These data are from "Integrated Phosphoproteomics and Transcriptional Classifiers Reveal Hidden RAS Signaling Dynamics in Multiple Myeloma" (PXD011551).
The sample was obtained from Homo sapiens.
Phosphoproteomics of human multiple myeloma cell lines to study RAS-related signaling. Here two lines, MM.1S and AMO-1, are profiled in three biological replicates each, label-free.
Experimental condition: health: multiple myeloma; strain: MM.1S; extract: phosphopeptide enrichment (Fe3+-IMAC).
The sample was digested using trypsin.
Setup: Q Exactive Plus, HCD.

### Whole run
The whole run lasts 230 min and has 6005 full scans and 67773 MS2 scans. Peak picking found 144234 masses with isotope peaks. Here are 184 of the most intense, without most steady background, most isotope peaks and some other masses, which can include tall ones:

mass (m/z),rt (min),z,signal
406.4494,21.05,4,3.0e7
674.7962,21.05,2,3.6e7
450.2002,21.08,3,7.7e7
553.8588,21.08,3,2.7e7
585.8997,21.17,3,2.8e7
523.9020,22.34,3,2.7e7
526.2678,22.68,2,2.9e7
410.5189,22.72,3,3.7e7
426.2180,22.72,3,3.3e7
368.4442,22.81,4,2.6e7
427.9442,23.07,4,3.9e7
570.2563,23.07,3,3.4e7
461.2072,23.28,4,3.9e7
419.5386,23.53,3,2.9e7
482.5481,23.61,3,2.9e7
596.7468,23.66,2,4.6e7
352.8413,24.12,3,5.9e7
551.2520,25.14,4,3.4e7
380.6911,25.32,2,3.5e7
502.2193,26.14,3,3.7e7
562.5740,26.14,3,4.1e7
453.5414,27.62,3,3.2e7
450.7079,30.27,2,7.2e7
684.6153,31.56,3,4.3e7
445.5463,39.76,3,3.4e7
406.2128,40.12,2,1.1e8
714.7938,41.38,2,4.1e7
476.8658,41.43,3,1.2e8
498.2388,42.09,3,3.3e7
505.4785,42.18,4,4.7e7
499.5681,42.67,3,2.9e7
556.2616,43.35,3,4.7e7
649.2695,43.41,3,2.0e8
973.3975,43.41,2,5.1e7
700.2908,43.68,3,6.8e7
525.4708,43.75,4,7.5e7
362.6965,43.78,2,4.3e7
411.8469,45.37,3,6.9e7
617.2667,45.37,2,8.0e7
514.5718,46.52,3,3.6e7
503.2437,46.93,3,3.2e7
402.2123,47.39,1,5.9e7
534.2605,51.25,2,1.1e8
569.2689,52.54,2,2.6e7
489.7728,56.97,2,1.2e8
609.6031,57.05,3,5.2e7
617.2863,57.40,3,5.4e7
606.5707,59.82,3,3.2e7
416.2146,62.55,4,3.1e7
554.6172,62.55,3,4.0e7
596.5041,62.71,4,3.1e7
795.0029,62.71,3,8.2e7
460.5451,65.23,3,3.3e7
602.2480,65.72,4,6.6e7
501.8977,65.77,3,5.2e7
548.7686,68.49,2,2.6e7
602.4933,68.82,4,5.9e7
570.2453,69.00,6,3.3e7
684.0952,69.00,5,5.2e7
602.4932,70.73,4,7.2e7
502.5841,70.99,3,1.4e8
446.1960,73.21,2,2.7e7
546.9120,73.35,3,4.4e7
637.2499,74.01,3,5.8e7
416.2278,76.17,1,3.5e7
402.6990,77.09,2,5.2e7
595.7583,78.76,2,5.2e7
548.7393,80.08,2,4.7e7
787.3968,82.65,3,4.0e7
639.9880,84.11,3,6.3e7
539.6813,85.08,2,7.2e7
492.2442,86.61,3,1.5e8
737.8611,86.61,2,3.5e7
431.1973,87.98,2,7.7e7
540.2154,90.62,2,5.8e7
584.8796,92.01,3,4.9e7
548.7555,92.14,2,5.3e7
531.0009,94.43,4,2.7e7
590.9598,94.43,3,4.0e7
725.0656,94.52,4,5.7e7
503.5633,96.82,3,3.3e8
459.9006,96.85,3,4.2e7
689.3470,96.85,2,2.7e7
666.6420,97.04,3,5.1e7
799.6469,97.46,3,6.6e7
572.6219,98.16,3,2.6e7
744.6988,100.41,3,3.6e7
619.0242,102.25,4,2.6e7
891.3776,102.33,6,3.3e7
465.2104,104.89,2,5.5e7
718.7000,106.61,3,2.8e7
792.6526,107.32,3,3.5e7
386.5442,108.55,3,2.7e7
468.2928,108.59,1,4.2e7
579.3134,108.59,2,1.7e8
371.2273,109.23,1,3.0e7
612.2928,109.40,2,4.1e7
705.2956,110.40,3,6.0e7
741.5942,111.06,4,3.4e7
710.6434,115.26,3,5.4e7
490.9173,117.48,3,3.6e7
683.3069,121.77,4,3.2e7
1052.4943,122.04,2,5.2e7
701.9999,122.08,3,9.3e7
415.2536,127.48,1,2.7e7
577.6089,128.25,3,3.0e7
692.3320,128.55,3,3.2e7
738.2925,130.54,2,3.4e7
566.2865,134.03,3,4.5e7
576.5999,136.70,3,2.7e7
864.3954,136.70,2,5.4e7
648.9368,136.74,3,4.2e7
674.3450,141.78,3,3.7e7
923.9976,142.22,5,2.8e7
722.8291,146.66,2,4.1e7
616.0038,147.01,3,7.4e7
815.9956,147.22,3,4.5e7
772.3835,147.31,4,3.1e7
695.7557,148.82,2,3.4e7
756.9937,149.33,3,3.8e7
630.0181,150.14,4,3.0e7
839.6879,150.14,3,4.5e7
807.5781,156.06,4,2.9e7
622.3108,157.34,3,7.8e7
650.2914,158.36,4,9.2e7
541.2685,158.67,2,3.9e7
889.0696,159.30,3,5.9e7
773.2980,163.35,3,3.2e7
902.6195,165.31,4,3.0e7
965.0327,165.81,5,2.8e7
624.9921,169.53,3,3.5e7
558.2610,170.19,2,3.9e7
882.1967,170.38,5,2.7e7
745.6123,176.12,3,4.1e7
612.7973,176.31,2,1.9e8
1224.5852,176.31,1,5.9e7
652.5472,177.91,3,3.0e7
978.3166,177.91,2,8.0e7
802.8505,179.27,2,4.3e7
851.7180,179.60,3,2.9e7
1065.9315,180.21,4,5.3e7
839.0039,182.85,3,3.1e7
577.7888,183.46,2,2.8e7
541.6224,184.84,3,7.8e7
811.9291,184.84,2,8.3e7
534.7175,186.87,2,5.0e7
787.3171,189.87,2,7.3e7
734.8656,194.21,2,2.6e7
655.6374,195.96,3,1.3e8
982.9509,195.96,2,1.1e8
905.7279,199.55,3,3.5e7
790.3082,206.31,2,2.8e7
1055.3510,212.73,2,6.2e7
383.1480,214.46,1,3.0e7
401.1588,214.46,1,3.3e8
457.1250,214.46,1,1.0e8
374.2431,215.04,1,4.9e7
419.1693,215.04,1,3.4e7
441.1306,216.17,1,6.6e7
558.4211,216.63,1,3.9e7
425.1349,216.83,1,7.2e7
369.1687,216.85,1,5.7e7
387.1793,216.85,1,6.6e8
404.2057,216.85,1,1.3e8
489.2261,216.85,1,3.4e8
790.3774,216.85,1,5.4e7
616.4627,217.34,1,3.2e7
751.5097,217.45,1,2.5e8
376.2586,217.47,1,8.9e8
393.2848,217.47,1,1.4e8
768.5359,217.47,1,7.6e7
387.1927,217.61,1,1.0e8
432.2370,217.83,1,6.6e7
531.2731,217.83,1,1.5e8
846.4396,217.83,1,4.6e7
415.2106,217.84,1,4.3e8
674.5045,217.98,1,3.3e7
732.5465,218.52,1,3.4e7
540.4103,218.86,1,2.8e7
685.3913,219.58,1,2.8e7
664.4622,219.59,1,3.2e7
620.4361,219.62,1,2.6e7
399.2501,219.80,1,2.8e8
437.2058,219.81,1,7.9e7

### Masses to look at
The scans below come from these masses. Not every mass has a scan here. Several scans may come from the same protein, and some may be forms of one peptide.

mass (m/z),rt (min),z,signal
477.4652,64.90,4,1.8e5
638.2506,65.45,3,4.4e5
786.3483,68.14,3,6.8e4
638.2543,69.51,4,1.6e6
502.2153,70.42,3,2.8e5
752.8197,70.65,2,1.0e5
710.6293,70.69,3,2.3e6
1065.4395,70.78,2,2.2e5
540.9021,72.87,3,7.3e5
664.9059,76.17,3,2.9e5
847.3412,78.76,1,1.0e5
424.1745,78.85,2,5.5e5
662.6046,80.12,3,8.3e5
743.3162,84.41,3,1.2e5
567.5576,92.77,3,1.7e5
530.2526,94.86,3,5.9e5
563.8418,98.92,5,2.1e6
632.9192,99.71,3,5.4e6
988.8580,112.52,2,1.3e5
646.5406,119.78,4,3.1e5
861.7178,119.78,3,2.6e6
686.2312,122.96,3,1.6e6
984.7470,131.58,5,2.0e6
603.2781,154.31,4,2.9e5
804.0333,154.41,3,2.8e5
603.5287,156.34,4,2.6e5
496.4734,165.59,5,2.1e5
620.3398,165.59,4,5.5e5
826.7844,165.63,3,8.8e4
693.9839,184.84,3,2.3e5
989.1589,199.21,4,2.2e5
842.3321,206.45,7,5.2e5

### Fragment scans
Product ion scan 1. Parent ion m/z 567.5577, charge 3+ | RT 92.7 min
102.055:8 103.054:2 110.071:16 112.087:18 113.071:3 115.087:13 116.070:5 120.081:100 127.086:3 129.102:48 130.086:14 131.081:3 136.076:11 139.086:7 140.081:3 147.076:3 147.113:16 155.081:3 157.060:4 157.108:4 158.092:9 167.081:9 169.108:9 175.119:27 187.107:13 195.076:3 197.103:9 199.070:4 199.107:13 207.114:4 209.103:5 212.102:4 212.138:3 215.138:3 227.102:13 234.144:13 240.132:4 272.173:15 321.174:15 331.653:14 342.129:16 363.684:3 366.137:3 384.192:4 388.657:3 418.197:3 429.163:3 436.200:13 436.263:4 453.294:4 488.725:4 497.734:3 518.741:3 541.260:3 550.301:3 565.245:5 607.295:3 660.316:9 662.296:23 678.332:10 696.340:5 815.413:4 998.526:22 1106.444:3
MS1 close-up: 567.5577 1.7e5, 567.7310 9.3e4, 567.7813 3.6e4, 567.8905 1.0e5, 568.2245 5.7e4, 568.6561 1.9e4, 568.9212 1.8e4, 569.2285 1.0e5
Matched peaks:
- 147.113: y1 +K
- 234.144: y2 +S
- 321.174: y3 +S
- 436.200: y4 +D
- 565.245: y5 +E
- 662.296: y6 +P
- 331.653: y6^2
- 129.102: y1-H2O
- 130.086: y1-NH3
- 418.197: y4-H2O
- 384.192: b4-H3PO4
- 131.081: a2
- 342.129: internal PED
- 429.163: internal PEDS
- 102.055: imm(E)
- 112.087: imm(R-NH3)
- 120.081: imm(F)
Top candidate: ASS(+79.97)RVSGS(+79.97)FPEDSSK (confidence 30%); else AS(+79.97)SRVSGS(+79.97)FPEDSSK (confidence 30%); else ASSRVS(+79.97)GS(+79.97)FPEDSSK (confidence 15%); else ASS(+79.97)RVS(+79.97)GSFPEDSSK (confidence 10%)
The peaks do not settle the modification site.
Protein: Syntaxin-7 (STX7, O15400)

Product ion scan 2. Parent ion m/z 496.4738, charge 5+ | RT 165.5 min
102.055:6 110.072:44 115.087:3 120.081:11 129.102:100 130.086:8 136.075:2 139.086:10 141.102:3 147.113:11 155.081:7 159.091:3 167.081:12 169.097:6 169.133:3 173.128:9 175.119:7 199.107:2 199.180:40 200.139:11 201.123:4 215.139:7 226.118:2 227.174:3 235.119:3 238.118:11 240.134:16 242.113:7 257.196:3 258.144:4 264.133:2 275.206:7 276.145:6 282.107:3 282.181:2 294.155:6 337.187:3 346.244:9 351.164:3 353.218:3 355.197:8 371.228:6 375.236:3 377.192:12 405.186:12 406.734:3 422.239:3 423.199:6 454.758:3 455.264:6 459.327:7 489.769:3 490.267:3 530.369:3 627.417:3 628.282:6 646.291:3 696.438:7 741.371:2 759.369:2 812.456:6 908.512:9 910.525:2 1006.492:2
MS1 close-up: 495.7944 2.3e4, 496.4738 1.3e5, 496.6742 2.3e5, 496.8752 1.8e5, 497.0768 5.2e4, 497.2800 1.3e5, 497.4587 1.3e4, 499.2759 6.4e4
Matched peaks:
- 147.113: y1 +K
- 275.206: y2 +K
- 346.244: y3 +A
- 459.327: y4 +L
- 530.369: y5 +A
- 627.417: y6 +P
- 1006.492: y9 +PDS(+79.97)
- 227.174: b2 +LI
- 129.102: y1-H2O
- 130.086: y1-NH3
- 257.196: y2-H2O
- 696.438: y7-H3PO4
- 908.512: y9-H3PO4
- 454.758: y9-H3PO4^2
- 199.180: a2
- 240.134: internal GSL-H2O
- 242.113: internal PGS
- 258.144: internal GSL
- 282.181: internal PAL
- 294.155: internal GVH
- 353.218: internal PALA
- 355.197: internal PGSL
- 371.228: internal EKL
- 423.199: internal EGVH
- 102.055: imm(E)
- 110.072: imm(H)
Top candidate: LIEGVHPGSLVEKLPDS(+79.97)PALAKK (confidence 90%)
Protein: Stromal interaction molecule 1 (STIM1, Q13586)

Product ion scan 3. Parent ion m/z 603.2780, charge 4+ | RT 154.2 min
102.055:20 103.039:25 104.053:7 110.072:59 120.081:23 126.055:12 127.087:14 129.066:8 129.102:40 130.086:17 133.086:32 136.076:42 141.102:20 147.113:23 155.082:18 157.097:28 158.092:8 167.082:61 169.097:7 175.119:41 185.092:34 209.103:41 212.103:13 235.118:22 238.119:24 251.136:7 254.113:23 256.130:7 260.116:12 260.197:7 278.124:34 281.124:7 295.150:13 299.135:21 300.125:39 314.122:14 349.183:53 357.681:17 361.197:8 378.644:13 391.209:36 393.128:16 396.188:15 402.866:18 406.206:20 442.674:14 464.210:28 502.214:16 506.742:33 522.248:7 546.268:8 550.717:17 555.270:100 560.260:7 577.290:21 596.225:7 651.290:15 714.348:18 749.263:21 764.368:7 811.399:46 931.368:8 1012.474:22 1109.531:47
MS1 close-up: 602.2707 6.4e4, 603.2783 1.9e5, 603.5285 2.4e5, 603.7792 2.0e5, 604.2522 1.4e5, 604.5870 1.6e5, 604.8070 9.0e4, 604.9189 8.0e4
Matched peaks:
- 175.119: y1 +R
- 349.183: y3 +SS
- 464.210: y4 +D
- 577.290: y5 +L
- 714.348: y6 +H
- 357.681: y6^2
- 811.399: y7 +P
- 406.206: y7^2
- 1012.474: y10 +GGS
- 506.742: y10^2
- 1109.531: y11 +P
- 555.270: y11^2
- 402.866: y12^3 +P
- 209.103: b2 +AH
- 749.263: b6
- 651.290: b12^2
- 158.092: y1-NH3
- 560.260: y5-NH3
- 546.268: y11-H2O^2
- 278.124: b3-H3PO4
- 391.209: b4-H3PO4
- 522.248: b5-H3PO4
- 764.368: b7-H3PO4
- 931.368: b8-H2O
- 127.087: internal PG-CO
- 141.102: internal AP-CO
- 155.082: internal PG
- 157.097: internal SP-CO
- 167.082: internal SP-H2O
- 169.097: internal AP
- 185.092: internal SP
- 212.103: internal PGG
- 235.118: internal PH
- 238.119: internal PSA-H2O
- 256.130: internal PSA
- 299.135: internal PGGS
- 396.188: internal PPGGS
- 102.055: imm(E)
- 104.053: imm(M)
- 110.072: imm(H)
Top candidate: AHS(+79.97)LMELSPSAPPGGSPHLDSSR (confidence 98%)
Protein: Stromal interaction molecule 1 (STIM1, Q13586)

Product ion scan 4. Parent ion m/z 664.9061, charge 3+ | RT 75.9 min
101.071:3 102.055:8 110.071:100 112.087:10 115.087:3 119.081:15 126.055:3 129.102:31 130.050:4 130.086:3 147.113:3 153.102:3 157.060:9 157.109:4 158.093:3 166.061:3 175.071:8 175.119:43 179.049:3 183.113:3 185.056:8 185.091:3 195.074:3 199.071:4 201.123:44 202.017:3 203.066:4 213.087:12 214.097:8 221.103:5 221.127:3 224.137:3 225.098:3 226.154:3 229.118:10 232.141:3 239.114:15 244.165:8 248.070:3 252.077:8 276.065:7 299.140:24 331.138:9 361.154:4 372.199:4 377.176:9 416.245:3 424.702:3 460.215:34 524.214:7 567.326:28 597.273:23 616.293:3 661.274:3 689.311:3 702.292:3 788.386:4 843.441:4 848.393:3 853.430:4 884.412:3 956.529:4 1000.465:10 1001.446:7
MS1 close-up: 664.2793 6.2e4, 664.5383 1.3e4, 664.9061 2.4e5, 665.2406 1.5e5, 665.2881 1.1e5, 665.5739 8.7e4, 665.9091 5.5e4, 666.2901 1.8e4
Matched peaks:
- 175.119: y1 +R
- 377.176: y3 +SD
- 524.214: y4 +M(+15.99)
- 661.274: y5 +H
- 331.138: y5^2
- 229.118: b2 +DL
- 157.109: y1-H2O
- 158.093: y1-NH3
- 460.215: y4-CH4SO
- 597.273: y5-CH4SO
- 299.140: y5-CH4SO^2
- 201.123: a2
- 102.055: imm(E)
- 110.071: imm(H)
- 112.087: imm(R-NH3)
Top candidate: DLTHSDSES(+79.97)S(+79.97)LHM(+15.99)SDR (confidence 15%); else DLTHS(+79.97)DSES(+79.97)SLHM(+15.99)SDR (confidence 10%); else DLTHS(+79.97)DS(+79.97)ESSLHM(+15.99)SDR (confidence 10%); else DLT(+79.97)HS(+79.97)DSESSLHM(+15.99)SDR (confidence 10%)
The peaks do not settle the modification site.
Protein: Stromal interaction molecule 1 (STIM1, Q13586), if the peptide is right

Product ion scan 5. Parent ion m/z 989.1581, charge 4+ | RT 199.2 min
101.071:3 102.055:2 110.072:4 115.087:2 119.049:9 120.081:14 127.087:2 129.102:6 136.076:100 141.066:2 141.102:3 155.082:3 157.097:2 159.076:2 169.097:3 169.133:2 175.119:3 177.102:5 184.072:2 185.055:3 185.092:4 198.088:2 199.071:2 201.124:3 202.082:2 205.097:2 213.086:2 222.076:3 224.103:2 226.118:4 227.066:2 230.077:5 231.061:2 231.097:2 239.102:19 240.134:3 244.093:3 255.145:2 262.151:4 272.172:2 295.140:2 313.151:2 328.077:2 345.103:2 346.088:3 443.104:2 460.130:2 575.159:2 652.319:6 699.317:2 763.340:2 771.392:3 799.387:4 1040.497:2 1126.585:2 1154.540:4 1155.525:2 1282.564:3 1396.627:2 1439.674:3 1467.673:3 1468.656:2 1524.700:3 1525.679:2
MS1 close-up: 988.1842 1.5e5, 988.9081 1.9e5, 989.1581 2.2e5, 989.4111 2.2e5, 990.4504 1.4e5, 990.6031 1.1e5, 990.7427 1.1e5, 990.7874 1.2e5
Matched peaks:
- 239.102: y2 +YG
- 205.097: b2 +GF
- 652.319: b6
- 799.387: b7 +F
- 1040.497: b10 +PSG
- 1154.540: b11 +N
- 1396.627: b14 +QGG
- 1467.673: b15 +A
- 1524.700: b16 +G
- 1155.525: b26^2
- 177.102: a2
- 771.392: a7
- 1439.674: a15
- 127.087: internal GP-CO
- 141.066: internal GT-H2O
- 155.082: internal GP
- 157.097: internal PS-CO
- 159.076: internal GT
- 184.072: internal GSG-H2O
- 185.092: internal PS
- 202.082: internal GSG
- 213.086: internal TE-H2O
- 226.118: internal AGP
- 230.077: internal DN
- 231.061: internal DD
- 231.097: internal TE
- 295.140: internal PSQ-H2O
- 313.151: internal PSQ
- 345.103: internal DND
- 346.088: internal DDD
- 460.130: internal DNDD
- 101.071: imm(Q)
- 102.055: imm(E)
- 120.081: imm(F)
- 136.076: imm(Y)
Top candidate: GFGSFRFPSGNQGGAGPSQGSGGGTGGS(+79.97)VYTEDNDDDLYG selected as M+2 (confidence 25%); else GFGSFRFPSGNQGGAGPS(+79.97)QGSGGGTGGSVYTEDNDDDLYG selected as M+2 (confidence 15%); else GFGSFRFPSGNQGGAGPSQGS(+79.97)GGGTGGSVYTEDNDDDLYG selected as M+2 (confidence 15%); else GFGSFRFPSGNQGGAGPSQGSGGGTGGSVYT(+79.97)EDNDDDLYG selected as M+2 (confidence 15%)
The peaks do not settle the modification site.
Protein: Transitional endoplasmic reticulum ATPase (VCP, P55072), if the peptide is right

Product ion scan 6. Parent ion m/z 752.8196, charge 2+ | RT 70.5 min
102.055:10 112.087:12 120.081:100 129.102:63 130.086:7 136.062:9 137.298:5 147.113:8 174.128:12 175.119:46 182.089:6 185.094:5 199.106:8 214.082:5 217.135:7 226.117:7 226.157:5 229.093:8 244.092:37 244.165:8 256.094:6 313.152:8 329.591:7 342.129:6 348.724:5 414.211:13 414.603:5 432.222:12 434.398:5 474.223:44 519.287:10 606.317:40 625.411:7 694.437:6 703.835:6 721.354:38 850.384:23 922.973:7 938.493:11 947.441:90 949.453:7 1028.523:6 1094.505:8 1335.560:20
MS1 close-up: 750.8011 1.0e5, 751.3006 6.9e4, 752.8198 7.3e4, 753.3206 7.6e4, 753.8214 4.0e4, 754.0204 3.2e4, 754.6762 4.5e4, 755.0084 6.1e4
Matched peaks:
- 175.119: y1 +R
- 519.287: y4 +SKE
- 606.317: y5 +S
- 721.354: y6 +D
- 850.384: y7 +E
- 947.441: y8 +P
- 474.223: y8^2
- 1094.505: y9 +F
- 226.117: b3-H3PO4
- 313.152: b4-H3PO4
- 703.835: precursor-H3PO4^2
- 342.129: internal PED
- 102.055: imm(E)
- 112.087: imm(R-NH3)
- 120.081: imm(F)
Top candidate: VS(+79.97)GSFPEDSSKER (confidence 60%); else VSGS(+79.97)FPEDSSKER (confidence 40%)
The peaks do not settle the modification site.
Protein: Syntaxin-7 (STX7, O15400)

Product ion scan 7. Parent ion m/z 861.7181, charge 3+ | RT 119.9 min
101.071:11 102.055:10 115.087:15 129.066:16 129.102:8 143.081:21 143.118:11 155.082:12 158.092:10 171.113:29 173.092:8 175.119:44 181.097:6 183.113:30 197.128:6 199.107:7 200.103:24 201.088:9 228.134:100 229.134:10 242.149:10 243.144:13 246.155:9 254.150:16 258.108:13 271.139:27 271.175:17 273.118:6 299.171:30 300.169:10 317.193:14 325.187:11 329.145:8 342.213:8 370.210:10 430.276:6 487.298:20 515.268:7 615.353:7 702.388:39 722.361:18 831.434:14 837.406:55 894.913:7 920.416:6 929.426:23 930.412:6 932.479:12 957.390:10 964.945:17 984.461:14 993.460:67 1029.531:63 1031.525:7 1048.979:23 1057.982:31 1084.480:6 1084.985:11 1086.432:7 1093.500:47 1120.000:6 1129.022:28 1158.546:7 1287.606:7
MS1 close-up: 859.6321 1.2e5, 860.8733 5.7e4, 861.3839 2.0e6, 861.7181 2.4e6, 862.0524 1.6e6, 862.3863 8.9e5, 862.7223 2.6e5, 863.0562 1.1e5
Matched peaks:
- 175.119: y1 +R
- 246.155: y2 +A
- 317.193: y3 +A
- 430.276: y4 +L
- 487.298: y5 +G
- 615.353: y6 +Q
- 702.388: y7 +S
- 831.434: y8 +E
- 932.479: y9 +T
- 1029.531: y10 +P
- 515.268: y10^2
- 1287.606: y12 +EE
- 722.361: y13^2 +R
- 837.406: y15^2 +TE
- 894.913: y16^2 +D
- 129.066: b2 +GA
- 228.134: b3 +V
- 299.171: b4 +A
- 370.210: b5 +A
- 158.092: y1-NH3
- 300.169: y3-NH3
- 929.426: y17-H3PO4^2
- 964.945: y18-H3PO4^2
- 993.460: y19-H3PO4^2
- 1057.982: y20-H3PO4^2
- 1093.500: y21-H3PO4^2
- 1129.022: y22-H3PO4^2
- 1084.480: b22-H3PO4^2
- 1120.000: b23-H3PO4^2
- 101.071: a2
- 271.175: a4
- 342.213: a5
- 115.087: internal AA-CO
- 143.081: internal AA
- 143.118: internal AV-CO
- 171.113: internal AV
- 173.092: internal AE-CO
- 181.097: internal PT-H2O
- 199.107: internal PT
- 201.088: internal AE
- 242.149: internal AVA
- 258.108: internal AEG
- 273.118: internal SQG
- 329.145: internal AAEG
- 102.055: imm(E)
- 1084.985: b22-H3PO4^2 iso1
Top candidate: GAVAAEGAS(+79.97)DTEREEPTESQGLAAR selected as M+1 (confidence 90%)
Protein: PHD and RING finger domain-containing protein 1 (PHRF1, Q9P1Y6)

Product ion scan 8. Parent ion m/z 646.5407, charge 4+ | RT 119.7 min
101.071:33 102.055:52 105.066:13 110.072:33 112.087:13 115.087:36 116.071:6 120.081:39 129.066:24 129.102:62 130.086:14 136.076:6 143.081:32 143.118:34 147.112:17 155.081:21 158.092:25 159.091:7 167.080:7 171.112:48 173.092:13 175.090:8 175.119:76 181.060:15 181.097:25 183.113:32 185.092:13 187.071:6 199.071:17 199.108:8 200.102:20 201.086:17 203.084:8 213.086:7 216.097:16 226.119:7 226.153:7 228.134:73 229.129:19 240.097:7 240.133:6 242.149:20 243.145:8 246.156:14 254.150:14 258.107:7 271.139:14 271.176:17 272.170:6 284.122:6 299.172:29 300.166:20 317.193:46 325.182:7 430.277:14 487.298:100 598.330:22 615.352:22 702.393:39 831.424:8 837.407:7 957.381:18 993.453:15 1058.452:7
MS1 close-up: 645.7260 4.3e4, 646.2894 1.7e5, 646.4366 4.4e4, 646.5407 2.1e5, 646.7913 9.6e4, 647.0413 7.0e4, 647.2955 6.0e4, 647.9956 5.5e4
Matched peaks:
- 175.119: y1 +R
- 246.156: y2 +A
- 317.193: y3 +A
- 430.277: y4 +L
- 487.298: y5 +G
- 615.352: y6 +Q
- 702.393: y7 +S
- 831.424: y8 +E
- 837.407: y15^2
- 129.066: b2 +GA
- 228.134: b3 +V
- 299.172: b4 +A
- 158.092: y1-NH3
- 229.129: y2-NH3
- 300.166: y3-NH3
- 598.330: y6-NH3
- 993.453: y19-H3PO4^2
- 101.071: a2
- 271.176: a4
- 115.087: internal AA-CO
- 143.081: internal AA
- 143.118: internal AV-CO
- 171.112: internal AV
- 173.092: internal AE-CO
- 181.097: internal PT-H2O
- 187.071: internal EG
- 199.108: internal PT
- 201.086: internal AE
- 216.097: internal SQ
- 240.097: internal AEG-H2O
- 242.149: internal AVA
- 258.107: internal AEG
- 102.055: imm(E)
- 112.087: imm(R-NH3)
Top candidate: GAVAAEGAS(+79.97)DTEREEPTESQGLAAR selected as M+1 (confidence 90%)
Protein: PHD and RING finger domain-containing protein 1 (PHRF1, Q9P1Y6)

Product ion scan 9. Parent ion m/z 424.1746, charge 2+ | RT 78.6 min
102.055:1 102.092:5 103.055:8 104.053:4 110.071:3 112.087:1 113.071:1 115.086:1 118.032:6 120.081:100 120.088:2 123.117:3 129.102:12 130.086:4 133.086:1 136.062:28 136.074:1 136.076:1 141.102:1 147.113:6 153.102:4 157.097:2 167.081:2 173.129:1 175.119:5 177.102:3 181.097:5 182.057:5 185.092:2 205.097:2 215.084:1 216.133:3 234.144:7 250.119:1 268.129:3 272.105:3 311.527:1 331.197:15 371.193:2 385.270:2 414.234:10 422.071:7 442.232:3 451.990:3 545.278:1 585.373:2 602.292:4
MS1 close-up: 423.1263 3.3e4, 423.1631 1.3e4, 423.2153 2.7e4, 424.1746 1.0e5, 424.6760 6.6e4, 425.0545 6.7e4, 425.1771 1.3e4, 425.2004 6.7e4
Matched peaks:
- 147.113: y1 +K
- 234.144: y2 +S
- 331.197: y3 +P
- 205.097: b2 +FG
- 129.102: y1-H2O
- 130.086: y1-NH3
- 216.133: y2-H2O
- 414.234: y4-H3PO4
- 545.278: y5-H3PO4
- 602.292: y6-H3PO4
- 177.102: a2
- 157.097: internal PS-CO
- 167.081: internal PS-H2O
- 185.092: internal PS
- 104.053: imm(M)
- 120.081: imm(F)
Top candidate: FGMT(+79.97)PSK (confidence 99%)
Protein: Transitional endoplasmic reticulum ATPase (VCP, P55072)

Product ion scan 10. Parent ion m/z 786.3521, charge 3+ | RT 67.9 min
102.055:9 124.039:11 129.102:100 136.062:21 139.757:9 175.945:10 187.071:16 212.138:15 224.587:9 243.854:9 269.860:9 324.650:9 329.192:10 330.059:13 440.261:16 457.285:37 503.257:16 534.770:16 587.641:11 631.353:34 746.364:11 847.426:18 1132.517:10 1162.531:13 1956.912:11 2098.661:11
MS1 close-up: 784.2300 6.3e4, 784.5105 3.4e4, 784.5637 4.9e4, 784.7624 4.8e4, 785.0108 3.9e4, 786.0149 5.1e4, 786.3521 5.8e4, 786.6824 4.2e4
Matched peaks:
- 457.285: y4
- 631.353: y6 +SS
- 847.426: y8 +TD
- 1162.531: y11 +GEE
- 129.102: y1-H2O
- 440.261: y4-NH3
- 102.055: imm(E)
Top candidate: KAVAEEDNGS(+79.97)IGEETDSSPGRK selected as M+1 (confidence 55%)
Protein: Stromal interaction molecule 1 (STIM1, Q13586), if the peptide is right

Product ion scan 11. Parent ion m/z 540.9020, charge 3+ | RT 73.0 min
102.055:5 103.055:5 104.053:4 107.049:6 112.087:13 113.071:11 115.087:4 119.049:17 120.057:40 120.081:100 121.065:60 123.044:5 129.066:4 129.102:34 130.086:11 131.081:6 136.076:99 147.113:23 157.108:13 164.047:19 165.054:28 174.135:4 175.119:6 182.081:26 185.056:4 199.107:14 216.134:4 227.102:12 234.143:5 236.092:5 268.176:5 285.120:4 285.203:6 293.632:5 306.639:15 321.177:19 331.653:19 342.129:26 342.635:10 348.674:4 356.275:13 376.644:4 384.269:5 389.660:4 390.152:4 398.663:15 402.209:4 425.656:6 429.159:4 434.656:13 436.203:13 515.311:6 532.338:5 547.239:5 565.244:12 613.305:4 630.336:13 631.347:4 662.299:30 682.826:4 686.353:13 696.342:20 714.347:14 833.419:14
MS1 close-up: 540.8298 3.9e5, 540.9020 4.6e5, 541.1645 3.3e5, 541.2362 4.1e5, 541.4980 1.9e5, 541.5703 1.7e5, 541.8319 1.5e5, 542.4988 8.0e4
Matched peaks:
- 147.113: y1 +K
- 234.143: y2 +S
- 321.177: y3 +S
- 436.203: y4 +D
- 565.244: y5 +E
- 662.299: y6 +P
- 331.653: y6^2
- 402.209: b4
- 129.102: y1-H2O
- 130.086: y1-NH3
- 216.134: y2-H2O
- 547.239: y5-H2O
- 682.826: y13-H3PO4^2
- 714.347: b8-H3PO4
- 131.081: a2
- 342.129: internal PED
- 429.159: internal PEDS
- 102.055: imm(E)
- 112.087: imm(R-NH3)
- 120.081: imm(F)
Top candidate: ASSRVSGS(+79.97)FPEDSSK (confidence 65%); else ASSRVS(+79.97)GSFPEDSSK (confidence 35%)
The peaks do not settle the modification site.
Protein: Syntaxin-7 (STX7, O15400)

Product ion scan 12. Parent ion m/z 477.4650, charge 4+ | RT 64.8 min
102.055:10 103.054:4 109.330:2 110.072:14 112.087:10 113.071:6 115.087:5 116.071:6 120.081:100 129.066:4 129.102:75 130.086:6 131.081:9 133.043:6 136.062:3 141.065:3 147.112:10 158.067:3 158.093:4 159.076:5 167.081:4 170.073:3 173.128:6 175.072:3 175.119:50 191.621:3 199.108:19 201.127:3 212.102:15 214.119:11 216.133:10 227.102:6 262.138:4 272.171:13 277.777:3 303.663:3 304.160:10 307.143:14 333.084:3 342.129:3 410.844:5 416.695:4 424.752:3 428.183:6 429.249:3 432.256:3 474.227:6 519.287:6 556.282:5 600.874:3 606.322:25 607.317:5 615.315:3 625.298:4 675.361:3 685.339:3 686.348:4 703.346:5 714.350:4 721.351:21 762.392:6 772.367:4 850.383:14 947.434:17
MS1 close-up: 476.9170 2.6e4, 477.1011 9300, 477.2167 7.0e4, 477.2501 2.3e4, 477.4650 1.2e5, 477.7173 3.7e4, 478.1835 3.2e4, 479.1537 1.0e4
Matched peaks:
- 175.119: y1 +R
- 304.160: y2 +E
- 432.256: y3 +K
- 519.287: y4 +S
- 606.322: y5 +S
- 303.663: y5^2
- 721.351: y6 +D
- 850.383: y7 +E
- 947.434: y8 +P
- 474.227: y8^2
- 159.076: b2 +AS
- 158.093: y1-NH3
- 416.695: y7-H2O^2
- 141.065: b2-H2O
- 714.350: b8-H3PO4
- 131.081: a2
- 175.072: internal SS
- 199.108: internal PE-CO
- 216.133: internal SK
- 227.102: internal PE
- 342.129: internal PED
- 102.055: imm(E)
- 112.087: imm(R-NH3)
- 120.081: imm(F)
Top candidate: ASSRVSGS(+79.97)FPEDSSKER selected as M+1 (confidence 40%); else ASSRVS(+79.97)GSFPEDSSKER selected as M+1 (confidence 35%); else ASS(+79.97)RVSGSFPEDSSKER selected as M+1 (confidence 15%)
The peaks do not settle the modification site.
Protein: Syntaxin-7 (STX7, O15400)

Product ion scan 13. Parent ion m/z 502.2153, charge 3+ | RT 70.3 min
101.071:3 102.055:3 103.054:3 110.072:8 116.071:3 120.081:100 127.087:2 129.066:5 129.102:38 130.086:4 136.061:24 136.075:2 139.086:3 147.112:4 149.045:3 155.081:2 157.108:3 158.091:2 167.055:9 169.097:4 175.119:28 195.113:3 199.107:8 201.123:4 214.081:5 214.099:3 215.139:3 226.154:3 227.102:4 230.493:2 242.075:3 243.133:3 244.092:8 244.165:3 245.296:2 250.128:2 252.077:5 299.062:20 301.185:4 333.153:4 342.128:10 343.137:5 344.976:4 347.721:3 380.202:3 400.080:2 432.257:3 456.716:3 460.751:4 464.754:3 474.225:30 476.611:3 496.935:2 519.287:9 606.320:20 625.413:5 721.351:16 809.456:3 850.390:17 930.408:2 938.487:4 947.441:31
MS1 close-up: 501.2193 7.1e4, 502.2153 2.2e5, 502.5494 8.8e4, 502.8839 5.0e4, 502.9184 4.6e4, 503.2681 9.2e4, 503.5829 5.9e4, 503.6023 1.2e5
Matched peaks:
- 175.119: y1 +R
- 432.257: y3 +KE
- 519.287: y4 +S
- 606.320: y5 +S
- 721.351: y6 +D
- 850.390: y7 +E
- 947.441: y8 +P
- 474.225: y8^2
- 157.108: y1-H2O
- 158.091: y1-NH3
- 930.408: y8-NH3
- 169.097: b2-H3PO4
- 199.107: internal PE-CO
- 227.102: internal PE
- 342.128: internal PED
- 102.055: imm(E)
- 120.081: imm(F)
Top candidate: VS(+79.97)GSFPEDSSKER (confidence 80%); else VSGS(+79.97)FPEDSSKER (confidence 15%)
The peaks do not settle the modification site.
Protein: Syntaxin-7 (STX7, O15400)

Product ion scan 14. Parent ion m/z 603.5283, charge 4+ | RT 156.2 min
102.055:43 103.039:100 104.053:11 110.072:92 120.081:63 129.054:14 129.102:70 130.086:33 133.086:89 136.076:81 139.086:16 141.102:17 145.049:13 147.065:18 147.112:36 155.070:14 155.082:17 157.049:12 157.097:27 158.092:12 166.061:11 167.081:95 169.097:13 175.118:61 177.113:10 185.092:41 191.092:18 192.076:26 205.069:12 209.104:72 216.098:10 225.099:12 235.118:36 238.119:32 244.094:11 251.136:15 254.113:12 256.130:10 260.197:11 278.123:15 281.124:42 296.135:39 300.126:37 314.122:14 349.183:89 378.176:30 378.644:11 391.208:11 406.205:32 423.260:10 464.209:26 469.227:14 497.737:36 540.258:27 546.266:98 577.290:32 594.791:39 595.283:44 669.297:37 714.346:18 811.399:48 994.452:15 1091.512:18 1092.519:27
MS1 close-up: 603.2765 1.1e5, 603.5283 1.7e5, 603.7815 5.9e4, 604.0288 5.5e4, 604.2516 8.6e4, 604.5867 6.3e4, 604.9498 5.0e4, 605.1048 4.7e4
Matched peaks:
- 175.118: y1 +R
- 349.183: y3 +SS
- 464.209: y4 +D
- 577.290: y5 +L
- 714.346: y6 +H
- 811.399: y7 +P
- 406.205: y7^2
- 209.104: b2 +AH
- 296.135: b3 +S
- 540.258: b5 +LM
- 669.297: b6 +E
- 158.092: y1-NH3
- 469.227: y9-H3PO4^2
- 994.452: y10-H3PO4
- 497.737: y10-H3PO4^2
- 1091.512: y11-H3PO4
- 546.266: y11-H3PO4^2
- 594.791: y12-H3PO4^2
- 191.092: b2-H2O
- 278.123: b3-H2O
- 391.208: b4-H2O
- 141.102: internal AP-CO
- 155.082: internal PG
- 157.097: internal SP-CO
- 167.081: internal SP-H2O
- 169.097: internal AP
- 185.092: internal SP
- 225.099: internal HS
- 235.118: internal PH
- 238.119: internal PSA-H2O
- 256.130: internal PSA
- 102.055: imm(E)
- 104.053: imm(M)
- 110.072: imm(H)
- 1092.519: y11-H3PO4 iso1
Top candidate: AHSLMELSPSAPPGGS(+79.97)PHLDSSR selected as M+1 (confidence 99%)
Protein: Stromal interaction molecule 1 (STIM1, Q13586)

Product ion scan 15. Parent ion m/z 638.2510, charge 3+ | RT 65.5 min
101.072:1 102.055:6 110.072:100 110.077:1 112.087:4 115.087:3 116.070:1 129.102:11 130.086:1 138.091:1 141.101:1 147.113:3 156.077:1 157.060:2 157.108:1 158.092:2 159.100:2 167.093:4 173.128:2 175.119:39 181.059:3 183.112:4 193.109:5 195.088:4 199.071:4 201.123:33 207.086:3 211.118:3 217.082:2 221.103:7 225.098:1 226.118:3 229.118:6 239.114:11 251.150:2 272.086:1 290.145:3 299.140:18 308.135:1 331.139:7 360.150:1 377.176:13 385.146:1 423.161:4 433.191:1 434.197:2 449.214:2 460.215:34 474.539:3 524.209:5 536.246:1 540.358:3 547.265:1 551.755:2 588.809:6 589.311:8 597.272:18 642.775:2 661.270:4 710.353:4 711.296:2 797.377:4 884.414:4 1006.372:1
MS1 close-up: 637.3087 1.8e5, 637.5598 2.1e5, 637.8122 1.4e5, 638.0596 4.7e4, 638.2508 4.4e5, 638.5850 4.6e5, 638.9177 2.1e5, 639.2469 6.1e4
Matched peaks:
- 175.119: y1 +R
- 290.145: y2 +D
- 377.176: y3 +S
- 524.209: y4 +M(+15.99)
- 661.270: y5 +H
- 331.139: y5^2
- 229.118: b2 +DL
- 157.108: y1-H2O
- 158.092: y1-NH3
- 360.150: y3-NH3
- 460.215: y4-CH4SO
- 597.272: y5-CH4SO
- 299.140: y5-CH4SO^2
- 710.353: y6-CH4SO
- 449.214: b4-H2O
- 536.246: b5-H3PO4
- 201.123: a2
- 199.071: internal SE-H2O
- 211.118: internal TH-CO
- 217.082: internal SE
- 221.103: internal TH-H2O
- 239.114: internal TH
- 251.150: internal LH
- 102.055: imm(E)
- 110.072: imm(H)
- 112.087: imm(R-NH3)
Top candidate: DLTHS(+79.97)DSESSLHM(+15.99)SDR (confidence 30%); else DLT(+79.97)HSDSESSLHM(+15.99)SDR (confidence 25%); else DLTHSDSES(+79.97)SLHM(+15.99)SDR (confidence 15%); else DLTHSDSESS(+79.97)LHM(+15.99)SDR (confidence 10%)
The peaks do not settle the modification site.
Protein: Stromal interaction molecule 1 (STIM1, Q13586), if the peptide is right

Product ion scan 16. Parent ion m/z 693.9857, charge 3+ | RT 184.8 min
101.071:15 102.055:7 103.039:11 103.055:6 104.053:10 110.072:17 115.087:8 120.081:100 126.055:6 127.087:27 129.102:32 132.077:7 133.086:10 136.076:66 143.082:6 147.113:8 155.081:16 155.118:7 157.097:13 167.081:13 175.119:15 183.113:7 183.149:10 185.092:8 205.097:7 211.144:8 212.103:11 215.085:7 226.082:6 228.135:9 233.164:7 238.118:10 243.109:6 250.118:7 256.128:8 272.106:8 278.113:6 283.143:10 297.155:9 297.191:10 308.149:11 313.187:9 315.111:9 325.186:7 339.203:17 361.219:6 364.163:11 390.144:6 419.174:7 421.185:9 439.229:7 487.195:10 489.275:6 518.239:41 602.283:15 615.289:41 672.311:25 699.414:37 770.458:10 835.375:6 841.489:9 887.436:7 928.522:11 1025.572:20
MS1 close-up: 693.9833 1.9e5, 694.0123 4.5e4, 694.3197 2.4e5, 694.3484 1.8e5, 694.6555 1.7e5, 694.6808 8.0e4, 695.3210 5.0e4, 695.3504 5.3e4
Matched peaks:
- 147.113: y1 +K
- 364.163: y3 +C(+57.02)G
- 421.185: y4 +G
- 518.239: y5 +P
- 615.289: y6 +P
- 308.149: y6^2
- 672.311: y7 +G
- 835.375: y8 +Y
- 205.097: b2 +FG
- 129.102: y1-H2O
- 419.174: b4-H3PO4
- 887.436: b9-H3PO4
- 313.187: internal PSK
- 315.111: internal PGC(+57.02)
- 104.053: imm(M)
- 120.081: imm(F)
- 136.076: imm(Y)
Top candidate: FGMT(+79.97)PSKGVLFYGPPGC(+57.02)GK (confidence 85%); else FGMTPS(+79.97)KGVLFYGPPGC(+57.02)GK (confidence 15%)
The peaks do not settle the modification site.
Protein: Transitional endoplasmic reticulum ATPase (VCP, P55072)

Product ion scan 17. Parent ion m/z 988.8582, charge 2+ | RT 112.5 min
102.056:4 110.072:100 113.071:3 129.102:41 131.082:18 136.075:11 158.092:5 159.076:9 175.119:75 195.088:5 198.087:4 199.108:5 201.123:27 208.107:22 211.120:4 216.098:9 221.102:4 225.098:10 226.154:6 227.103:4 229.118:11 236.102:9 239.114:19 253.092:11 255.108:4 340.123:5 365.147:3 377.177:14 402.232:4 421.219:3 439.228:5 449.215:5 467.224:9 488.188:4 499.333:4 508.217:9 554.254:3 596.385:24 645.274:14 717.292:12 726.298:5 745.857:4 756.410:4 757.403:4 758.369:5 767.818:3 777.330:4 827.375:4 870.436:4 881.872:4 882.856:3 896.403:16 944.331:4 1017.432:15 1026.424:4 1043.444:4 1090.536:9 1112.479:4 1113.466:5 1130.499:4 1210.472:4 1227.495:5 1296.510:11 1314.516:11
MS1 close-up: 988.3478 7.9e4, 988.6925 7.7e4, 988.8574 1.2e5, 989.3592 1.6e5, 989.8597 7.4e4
Matched peaks:
- 175.119: y1 +R
- 377.177: y3 +SD
- 508.217: y4 +M
- 645.274: y5 +H
- 229.118: b2 +DL
- 467.224: b4 +TH
- 554.254: b5 +S
- 158.092: y1-NH3
- 827.375: y7-H3PO4
- 449.215: b4-H2O
- 201.123: a2
- 439.228: a4
- 211.120: internal TH-CO
- 221.102: internal TH-H2O
- 225.098: internal HS
- 239.114: internal TH
- 340.123: internal HSD
- 102.056: imm(E)
- 110.072: imm(H)
Top candidate: DLTHSDS(+79.97)ESS(+79.97)LHMSDR (confidence 50%); else DLTHS(+79.97)DSESS(+79.97)LHMSDR (confidence 20%); else DLTHSDS(+79.97)ES(+79.97)SLHMSDR (confidence 10%); else DLTHSDSES(+79.97)S(+79.97)LHMSDR (confidence 10%)
The peaks do not settle the modification site.
Protein: Stromal interaction molecule 1 (STIM1, Q13586)

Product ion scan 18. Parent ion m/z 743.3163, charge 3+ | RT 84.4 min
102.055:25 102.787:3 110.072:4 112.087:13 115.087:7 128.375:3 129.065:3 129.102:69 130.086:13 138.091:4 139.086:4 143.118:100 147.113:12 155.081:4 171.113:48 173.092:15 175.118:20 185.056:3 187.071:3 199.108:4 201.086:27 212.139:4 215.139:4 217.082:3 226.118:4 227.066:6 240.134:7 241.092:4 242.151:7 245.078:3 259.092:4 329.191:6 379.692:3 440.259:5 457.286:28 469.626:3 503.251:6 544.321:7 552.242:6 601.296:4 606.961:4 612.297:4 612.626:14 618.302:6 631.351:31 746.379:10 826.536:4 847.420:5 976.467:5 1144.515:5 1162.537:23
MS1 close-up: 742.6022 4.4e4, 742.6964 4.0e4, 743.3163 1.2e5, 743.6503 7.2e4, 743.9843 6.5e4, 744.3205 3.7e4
Matched peaks:
- 147.113: y1 +K
- 457.286: y4 +PGR
- 544.321: y5 +S
- 631.351: y6 +S
- 746.379: y7 +D
- 847.420: y8 +T
- 976.467: y9 +E
- 1162.537: y11 +GE
- 171.113: b2 +AV
- 242.151: b3 +A
- 129.102: y1-H2O
- 130.086: y1-NH3
- 440.259: y4-NH3
- 1144.515: y11-H2O
- 143.118: a2
- 155.081: internal PG
- 173.092: internal AE-CO
- 187.071: internal GE
- 201.086: internal AE
- 217.082: internal TD
- 227.066: internal ED-H2O
- 245.078: internal ED
- 259.092: internal EE
- 102.055: imm(E)
- 112.087: imm(R-NH3)
Top candidate: AVAEEDNGS(+79.97)IGEETDSSPGRK (confidence 99%)
Protein: Stromal interaction molecule 1 (STIM1, Q13586)

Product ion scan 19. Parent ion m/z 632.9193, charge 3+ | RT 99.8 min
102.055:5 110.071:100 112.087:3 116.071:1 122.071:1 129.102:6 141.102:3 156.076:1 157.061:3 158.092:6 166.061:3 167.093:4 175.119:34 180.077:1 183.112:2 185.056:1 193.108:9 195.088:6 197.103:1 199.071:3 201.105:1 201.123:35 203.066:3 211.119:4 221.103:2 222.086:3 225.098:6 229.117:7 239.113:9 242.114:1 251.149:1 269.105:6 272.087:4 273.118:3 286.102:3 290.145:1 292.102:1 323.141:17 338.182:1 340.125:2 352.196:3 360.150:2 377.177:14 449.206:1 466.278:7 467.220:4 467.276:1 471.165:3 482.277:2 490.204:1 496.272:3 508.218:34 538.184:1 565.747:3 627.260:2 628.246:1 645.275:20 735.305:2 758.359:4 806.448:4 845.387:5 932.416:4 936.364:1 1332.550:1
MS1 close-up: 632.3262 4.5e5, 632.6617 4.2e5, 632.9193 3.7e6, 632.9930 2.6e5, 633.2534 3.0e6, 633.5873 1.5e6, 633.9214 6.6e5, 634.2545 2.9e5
Matched peaks:
- 175.119: y1 +R
- 290.145: y2 +D
- 377.177: y3 +S
- 508.218: y4 +M
- 645.275: y5 +H
- 323.141: y5^2
- 758.359: y6 +L
- 845.387: y7 +S
- 932.416: y8 +S
- 229.117: b2 +DL
- 467.220: b4 +TH
- 158.092: y1-NH3
- 273.118: y2-NH3
- 360.150: y3-NH3
- 490.204: y4-H2O
- 627.260: y5-H2O
- 628.246: y5-NH3
- 565.747: y10-H3PO4^2
- 1332.550: y12-H3PO4
- 735.305: y13-H3PO4^2
- 201.123: a2
- 185.056: internal SD-H2O
- 197.103: internal HS-CO
- 203.066: internal SD
- 211.119: internal TH-CO
- 221.103: internal TH-H2O
- 225.098: internal HS
- 239.113: internal TH
- 251.149: internal LH
- 269.105: internal HM
- 338.182: internal SLH
- 340.125: internal HSD
- 352.196: internal LTH
- 471.165: internal HMSD
- 102.055: imm(E)
- 110.071: imm(H)
- 112.087: imm(R-NH3)
Top candidate: DLTHSDS(+79.97)ESSLHMSDR (confidence 80%); else DLTHSDSES(+79.97)SLHMSDR (confidence 10%); else DLTHS(+79.97)DSESSLHMSDR (confidence 10%)
The peaks do not settle the modification site.
Protein: Stromal interaction molecule 1 (STIM1, Q13586)

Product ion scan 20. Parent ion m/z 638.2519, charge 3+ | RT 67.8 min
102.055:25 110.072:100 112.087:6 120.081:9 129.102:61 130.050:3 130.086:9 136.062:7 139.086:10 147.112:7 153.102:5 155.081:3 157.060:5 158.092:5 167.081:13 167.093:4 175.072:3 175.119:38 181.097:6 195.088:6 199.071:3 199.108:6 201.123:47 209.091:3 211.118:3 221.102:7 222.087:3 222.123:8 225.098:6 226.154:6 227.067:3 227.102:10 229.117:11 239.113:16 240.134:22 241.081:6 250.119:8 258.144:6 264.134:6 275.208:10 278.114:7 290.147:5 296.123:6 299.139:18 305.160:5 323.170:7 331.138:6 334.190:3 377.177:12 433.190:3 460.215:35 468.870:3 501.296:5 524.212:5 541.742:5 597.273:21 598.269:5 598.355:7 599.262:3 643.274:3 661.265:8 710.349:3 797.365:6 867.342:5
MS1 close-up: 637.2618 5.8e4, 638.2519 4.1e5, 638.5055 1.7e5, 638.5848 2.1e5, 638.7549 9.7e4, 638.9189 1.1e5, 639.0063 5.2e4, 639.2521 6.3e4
Matched peaks:
- 175.119: y1 +R
- 290.147: y2 +D
- 377.177: y3 +S
- 524.212: y4 +M(+15.99)
- 661.265: y5 +H
- 331.138: y5^2
- 229.117: b2 +DL
- 158.092: y1-NH3
- 460.215: y4-CH4SO
- 597.273: y5-CH4SO
- 299.139: y5-CH4SO^2
- 867.342: b8-H2O
- 201.123: a2
- 102.055: imm(E)
- 110.072: imm(H)
- 112.087: imm(R-NH3)
Top candidate: DLTHSDSESS(+79.97)LHM(+15.99)SDR (confidence 20%); else DLTHS(+79.97)DSESSLHM(+15.99)SDR (confidence 20%); else DLTHSDSES(+79.97)SLHM(+15.99)SDR (confidence 20%); else DLT(+79.97)HSDSESSLHM(+15.99)SDR (confidence 15%)
The peaks do not settle the modification site.
Protein: Stromal interaction molecule 1 (STIM1, Q13586), if the peptide is right

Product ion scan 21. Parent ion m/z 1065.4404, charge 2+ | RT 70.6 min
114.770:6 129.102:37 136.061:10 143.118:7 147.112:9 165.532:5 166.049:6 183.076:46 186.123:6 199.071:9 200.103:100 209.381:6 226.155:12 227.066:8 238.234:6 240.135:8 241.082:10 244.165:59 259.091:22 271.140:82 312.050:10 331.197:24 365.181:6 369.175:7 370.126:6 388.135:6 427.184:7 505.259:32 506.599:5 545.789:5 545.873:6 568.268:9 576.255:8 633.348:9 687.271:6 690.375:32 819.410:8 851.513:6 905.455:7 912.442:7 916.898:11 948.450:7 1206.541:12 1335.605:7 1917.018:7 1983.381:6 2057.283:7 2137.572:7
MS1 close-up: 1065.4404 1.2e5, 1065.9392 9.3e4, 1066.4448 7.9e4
Matched peaks:
- 147.112: y1 +K
- 244.165: y2 +P
- 331.197: y3 +S
- 505.259: y5 +SS
- 633.348: y6 +K
- 690.375: y7 +G
- 819.410: y8 +E
- 948.450: y9 +E
- 1206.541: y11 +EE
- 1335.605: y12 +E
- 200.103: b2 +AQ
- 271.140: b3 +A
- 129.102: y1-H2O
- 226.155: y2-H2O
- 916.898: y17-H3PO4^2
- 183.076: b2-NH3
- 568.268: b6-H3PO4
- 186.123: internal GK
- 241.082: internal EE-H2O
- 259.091: internal EE
- 370.126: internal EEE-H2O
- 388.135: internal EEE
Top candidate: AQAVS(+79.97)EEEEEEEGKSSSPK (confidence 99%)
Protein: ATP-dependent RNA helicase DDX24 (DDX24, Q9GZR7)

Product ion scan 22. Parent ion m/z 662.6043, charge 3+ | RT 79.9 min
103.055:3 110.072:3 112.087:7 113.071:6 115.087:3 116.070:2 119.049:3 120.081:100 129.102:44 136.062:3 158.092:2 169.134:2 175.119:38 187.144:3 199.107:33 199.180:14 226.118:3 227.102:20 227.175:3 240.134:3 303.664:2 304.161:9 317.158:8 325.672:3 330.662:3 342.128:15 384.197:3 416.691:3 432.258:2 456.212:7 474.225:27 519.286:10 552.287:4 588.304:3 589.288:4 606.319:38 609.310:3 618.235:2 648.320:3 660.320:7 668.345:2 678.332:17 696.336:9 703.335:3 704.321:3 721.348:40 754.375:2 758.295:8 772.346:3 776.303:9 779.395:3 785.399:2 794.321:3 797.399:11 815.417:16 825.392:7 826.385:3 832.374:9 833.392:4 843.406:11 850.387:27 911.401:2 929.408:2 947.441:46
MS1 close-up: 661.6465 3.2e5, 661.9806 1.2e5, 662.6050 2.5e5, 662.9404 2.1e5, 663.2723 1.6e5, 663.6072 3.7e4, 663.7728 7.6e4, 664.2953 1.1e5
Matched peaks:
- 175.119: y1 +R
- 304.161: y2 +E
- 432.258: y3 +K
- 519.286: y4 +S
- 606.319: y5 +S
- 303.664: y5^2
- 721.348: y6 +D
- 850.387: y7 +E
- 947.441: y8 +P
- 474.225: y8^2
- 158.092: y1-NH3
- 588.304: y5-H2O
- 589.288: y5-NH3
- 703.335: y6-H2O
- 704.321: y6-NH3
- 832.374: y7-H2O
- 416.691: y7-H2O^2
- 825.392: y15-H3PO4^2
- 384.197: b4-H3PO4
- 794.321: b8-H3PO4
- 199.107: internal PE-CO
- 227.102: internal PE
- 342.128: internal PED
- 112.087: imm(R-NH3)
- 120.081: imm(F)
Top candidate: AS(+79.97)SRVSGS(+79.97)FPEDSSKER (confidence 40%); else AS(+79.97)SRVS(+79.97)GSFPEDSSKER (confidence 40%); else ASS(+79.97)RVSGS(+79.97)FPEDSSKER (confidence 5%); else ASS(+79.97)RVS(+79.97)GSFPEDSSKER (confidence 5%)
The peaks do not settle the modification site.
Protein: Syntaxin-7 (STX7, O15400)

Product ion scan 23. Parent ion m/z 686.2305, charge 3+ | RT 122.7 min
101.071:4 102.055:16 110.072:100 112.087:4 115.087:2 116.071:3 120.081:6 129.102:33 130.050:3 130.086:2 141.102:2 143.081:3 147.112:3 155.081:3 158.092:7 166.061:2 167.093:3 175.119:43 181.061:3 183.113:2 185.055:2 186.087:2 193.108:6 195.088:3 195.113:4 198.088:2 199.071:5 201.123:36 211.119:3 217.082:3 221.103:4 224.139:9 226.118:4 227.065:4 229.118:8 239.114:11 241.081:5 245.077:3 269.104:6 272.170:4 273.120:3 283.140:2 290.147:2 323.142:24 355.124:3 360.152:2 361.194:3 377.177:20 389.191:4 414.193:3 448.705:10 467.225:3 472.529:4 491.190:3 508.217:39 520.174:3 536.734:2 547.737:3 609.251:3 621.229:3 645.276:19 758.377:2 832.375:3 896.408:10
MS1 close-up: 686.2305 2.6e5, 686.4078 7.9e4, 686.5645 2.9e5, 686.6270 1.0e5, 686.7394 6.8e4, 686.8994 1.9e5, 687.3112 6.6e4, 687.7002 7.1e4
Matched peaks:
- 175.119: y1 +R
- 290.147: y2 +D
- 377.177: y3 +S
- 508.217: y4 +M
- 645.276: y5 +H
- 323.142: y5^2
- 229.118: b2 +DL
- 467.225: b4 +TH
- 158.092: y1-NH3
- 273.120: y2-NH3
- 360.152: y3-NH3
- 491.190: y4-NH3
- 414.193: y7-H3PO4^2
- 201.123: a2
- 199.071: internal SE-H2O
- 211.119: internal TH-CO
- 217.082: internal SE
- 221.103: internal TH-H2O
- 239.114: internal TH
- 269.104: internal HM
- 102.055: imm(E)
- 110.072: imm(H)
- 112.087: imm(R-NH3)
Top candidate: DLTHS(+79.97)DSES(+79.97)S(+79.97)LHMSDR (confidence 35%); else DLTHS(+79.97)DS(+79.97)ESS(+79.97)LHMSDR (confidence 25%); else DLTHSDS(+79.97)ES(+79.97)S(+79.97)LHMSDR (confidence 20%); else DLTHS(+79.97)DS(+79.97)ES(+79.97)SLHMSDR (confidence 5%)
The peaks do not settle the modification site.
Protein: Stromal interaction molecule 1 (STIM1, Q13586)

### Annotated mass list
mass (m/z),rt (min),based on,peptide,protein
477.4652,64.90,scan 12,ASSRVSGS(+79.97)FPEDSSKER selected as M+1 (site uncertain),STX7
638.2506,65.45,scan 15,DLTHS(+79.97)DSESSLHM(+15.99)SDR (only a guess),"STIM1, if the peptide is right"
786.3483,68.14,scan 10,KAVAEEDNGS(+79.97)IGEETDSSPGRK selected as M+1 (uncertain),"STIM1, if the peptide is right"
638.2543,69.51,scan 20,DLTHSDSESS(+79.97)LHM(+15.99)SDR (only a guess),"STIM1, if the peptide is right"
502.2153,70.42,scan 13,VS(+79.97)GSFPEDSSKER (site uncertain),STX7
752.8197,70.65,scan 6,VS(+79.97)GSFPEDSSKER (site uncertain),STX7
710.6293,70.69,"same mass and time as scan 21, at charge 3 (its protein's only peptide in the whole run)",AQAVS(+79.97)EEEEEEEGKSSSPK,DDX24 (rests on one peptide)
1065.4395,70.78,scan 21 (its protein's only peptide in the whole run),AQAVS(+79.97)EEEEEEEGKSSSPK,DDX24 (rests on one peptide)
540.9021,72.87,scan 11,ASSRVSGS(+79.97)FPEDSSK (site uncertain),STX7
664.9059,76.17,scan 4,DLTHSDSES(+79.97)S(+79.97)LHM(+15.99)SDR (only a guess),"STIM1, if the peptide is right"
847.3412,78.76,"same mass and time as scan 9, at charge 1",FGMT(+79.97)PSK,VCP
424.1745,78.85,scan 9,FGMT(+79.97)PSK,VCP
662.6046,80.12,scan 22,AS(+79.97)SRVSGS(+79.97)FPEDSSKER (site uncertain),STX7
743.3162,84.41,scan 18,AVAEEDNGS(+79.97)IGEETDSSPGRK,STIM1
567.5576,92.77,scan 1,ASS(+79.97)RVSGS(+79.97)FPEDSSK (site uncertain),STX7
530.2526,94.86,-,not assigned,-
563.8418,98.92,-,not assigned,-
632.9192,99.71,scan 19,DLTHSDS(+79.97)ESSLHMSDR (site uncertain),STIM1
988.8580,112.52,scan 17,DLTHSDS(+79.97)ESS(+79.97)LHMSDR (site uncertain),STIM1
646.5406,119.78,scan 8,GAVAAEGAS(+79.97)DTEREEPTESQGLAAR selected as M+1,PHRF1
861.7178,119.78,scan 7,GAVAAEGAS(+79.97)DTEREEPTESQGLAAR selected as M+1,PHRF1
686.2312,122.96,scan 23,DLTHS(+79.97)DSES(+79.97)S(+79.97)LHMSDR (site uncertain),STIM1
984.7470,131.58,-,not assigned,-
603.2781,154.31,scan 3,AHS(+79.97)LMELSPSAPPGGSPHLDSSR,STIM1
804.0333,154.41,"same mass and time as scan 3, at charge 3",AHS(+79.97)LMELSPSAPPGGSPHLDSSR,STIM1
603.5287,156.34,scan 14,AHSLMELSPSAPPGGS(+79.97)PHLDSSR selected as M+1,STIM1
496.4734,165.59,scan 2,LIEGVHPGSLVEKLPDS(+79.97)PALAKK,STIM1
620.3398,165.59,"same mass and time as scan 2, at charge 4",LIEGVHPGSLVEKLPDS(+79.97)PALAKK,STIM1
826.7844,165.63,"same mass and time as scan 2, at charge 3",LIEGVHPGSLVEKLPDS(+79.97)PALAKK,STIM1
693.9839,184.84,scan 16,FGMT(+79.97)PSKGVLFYGPPGC(+57.02)GK (site uncertain),VCP
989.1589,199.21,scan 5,GFGSFRFPSGNQGGAGPSQGSGGGTGGS(+79.97)VYTEDNDDDLYG selected as M+2 (only a guess),"VCP, if the peptide is right"
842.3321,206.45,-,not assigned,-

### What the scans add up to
- Scans 1, 6, 11, 12, 13 and 22: 3 peptides of Syntaxin-7 (STX7, O15400). These scans cover residues 124-140 of its 261 residues.
- Scans 2, 3, 14, 17, 18, 19 and 23: 4 peptides of Stromal interaction molecule 1 (STIM1, Q13586). These scans cover residues 515-530, 559-581, 593-615 and 652-672 of its 685 residues. Scans 4, 10, 15 and 20 may belong here too.
- Scans 9 and 16: 2 peptides of Transitional endoplasmic reticulum ATPase (VCP, P55072). These scans cover residues 506-524 of its 806 residues. Scan 5 may belong here too.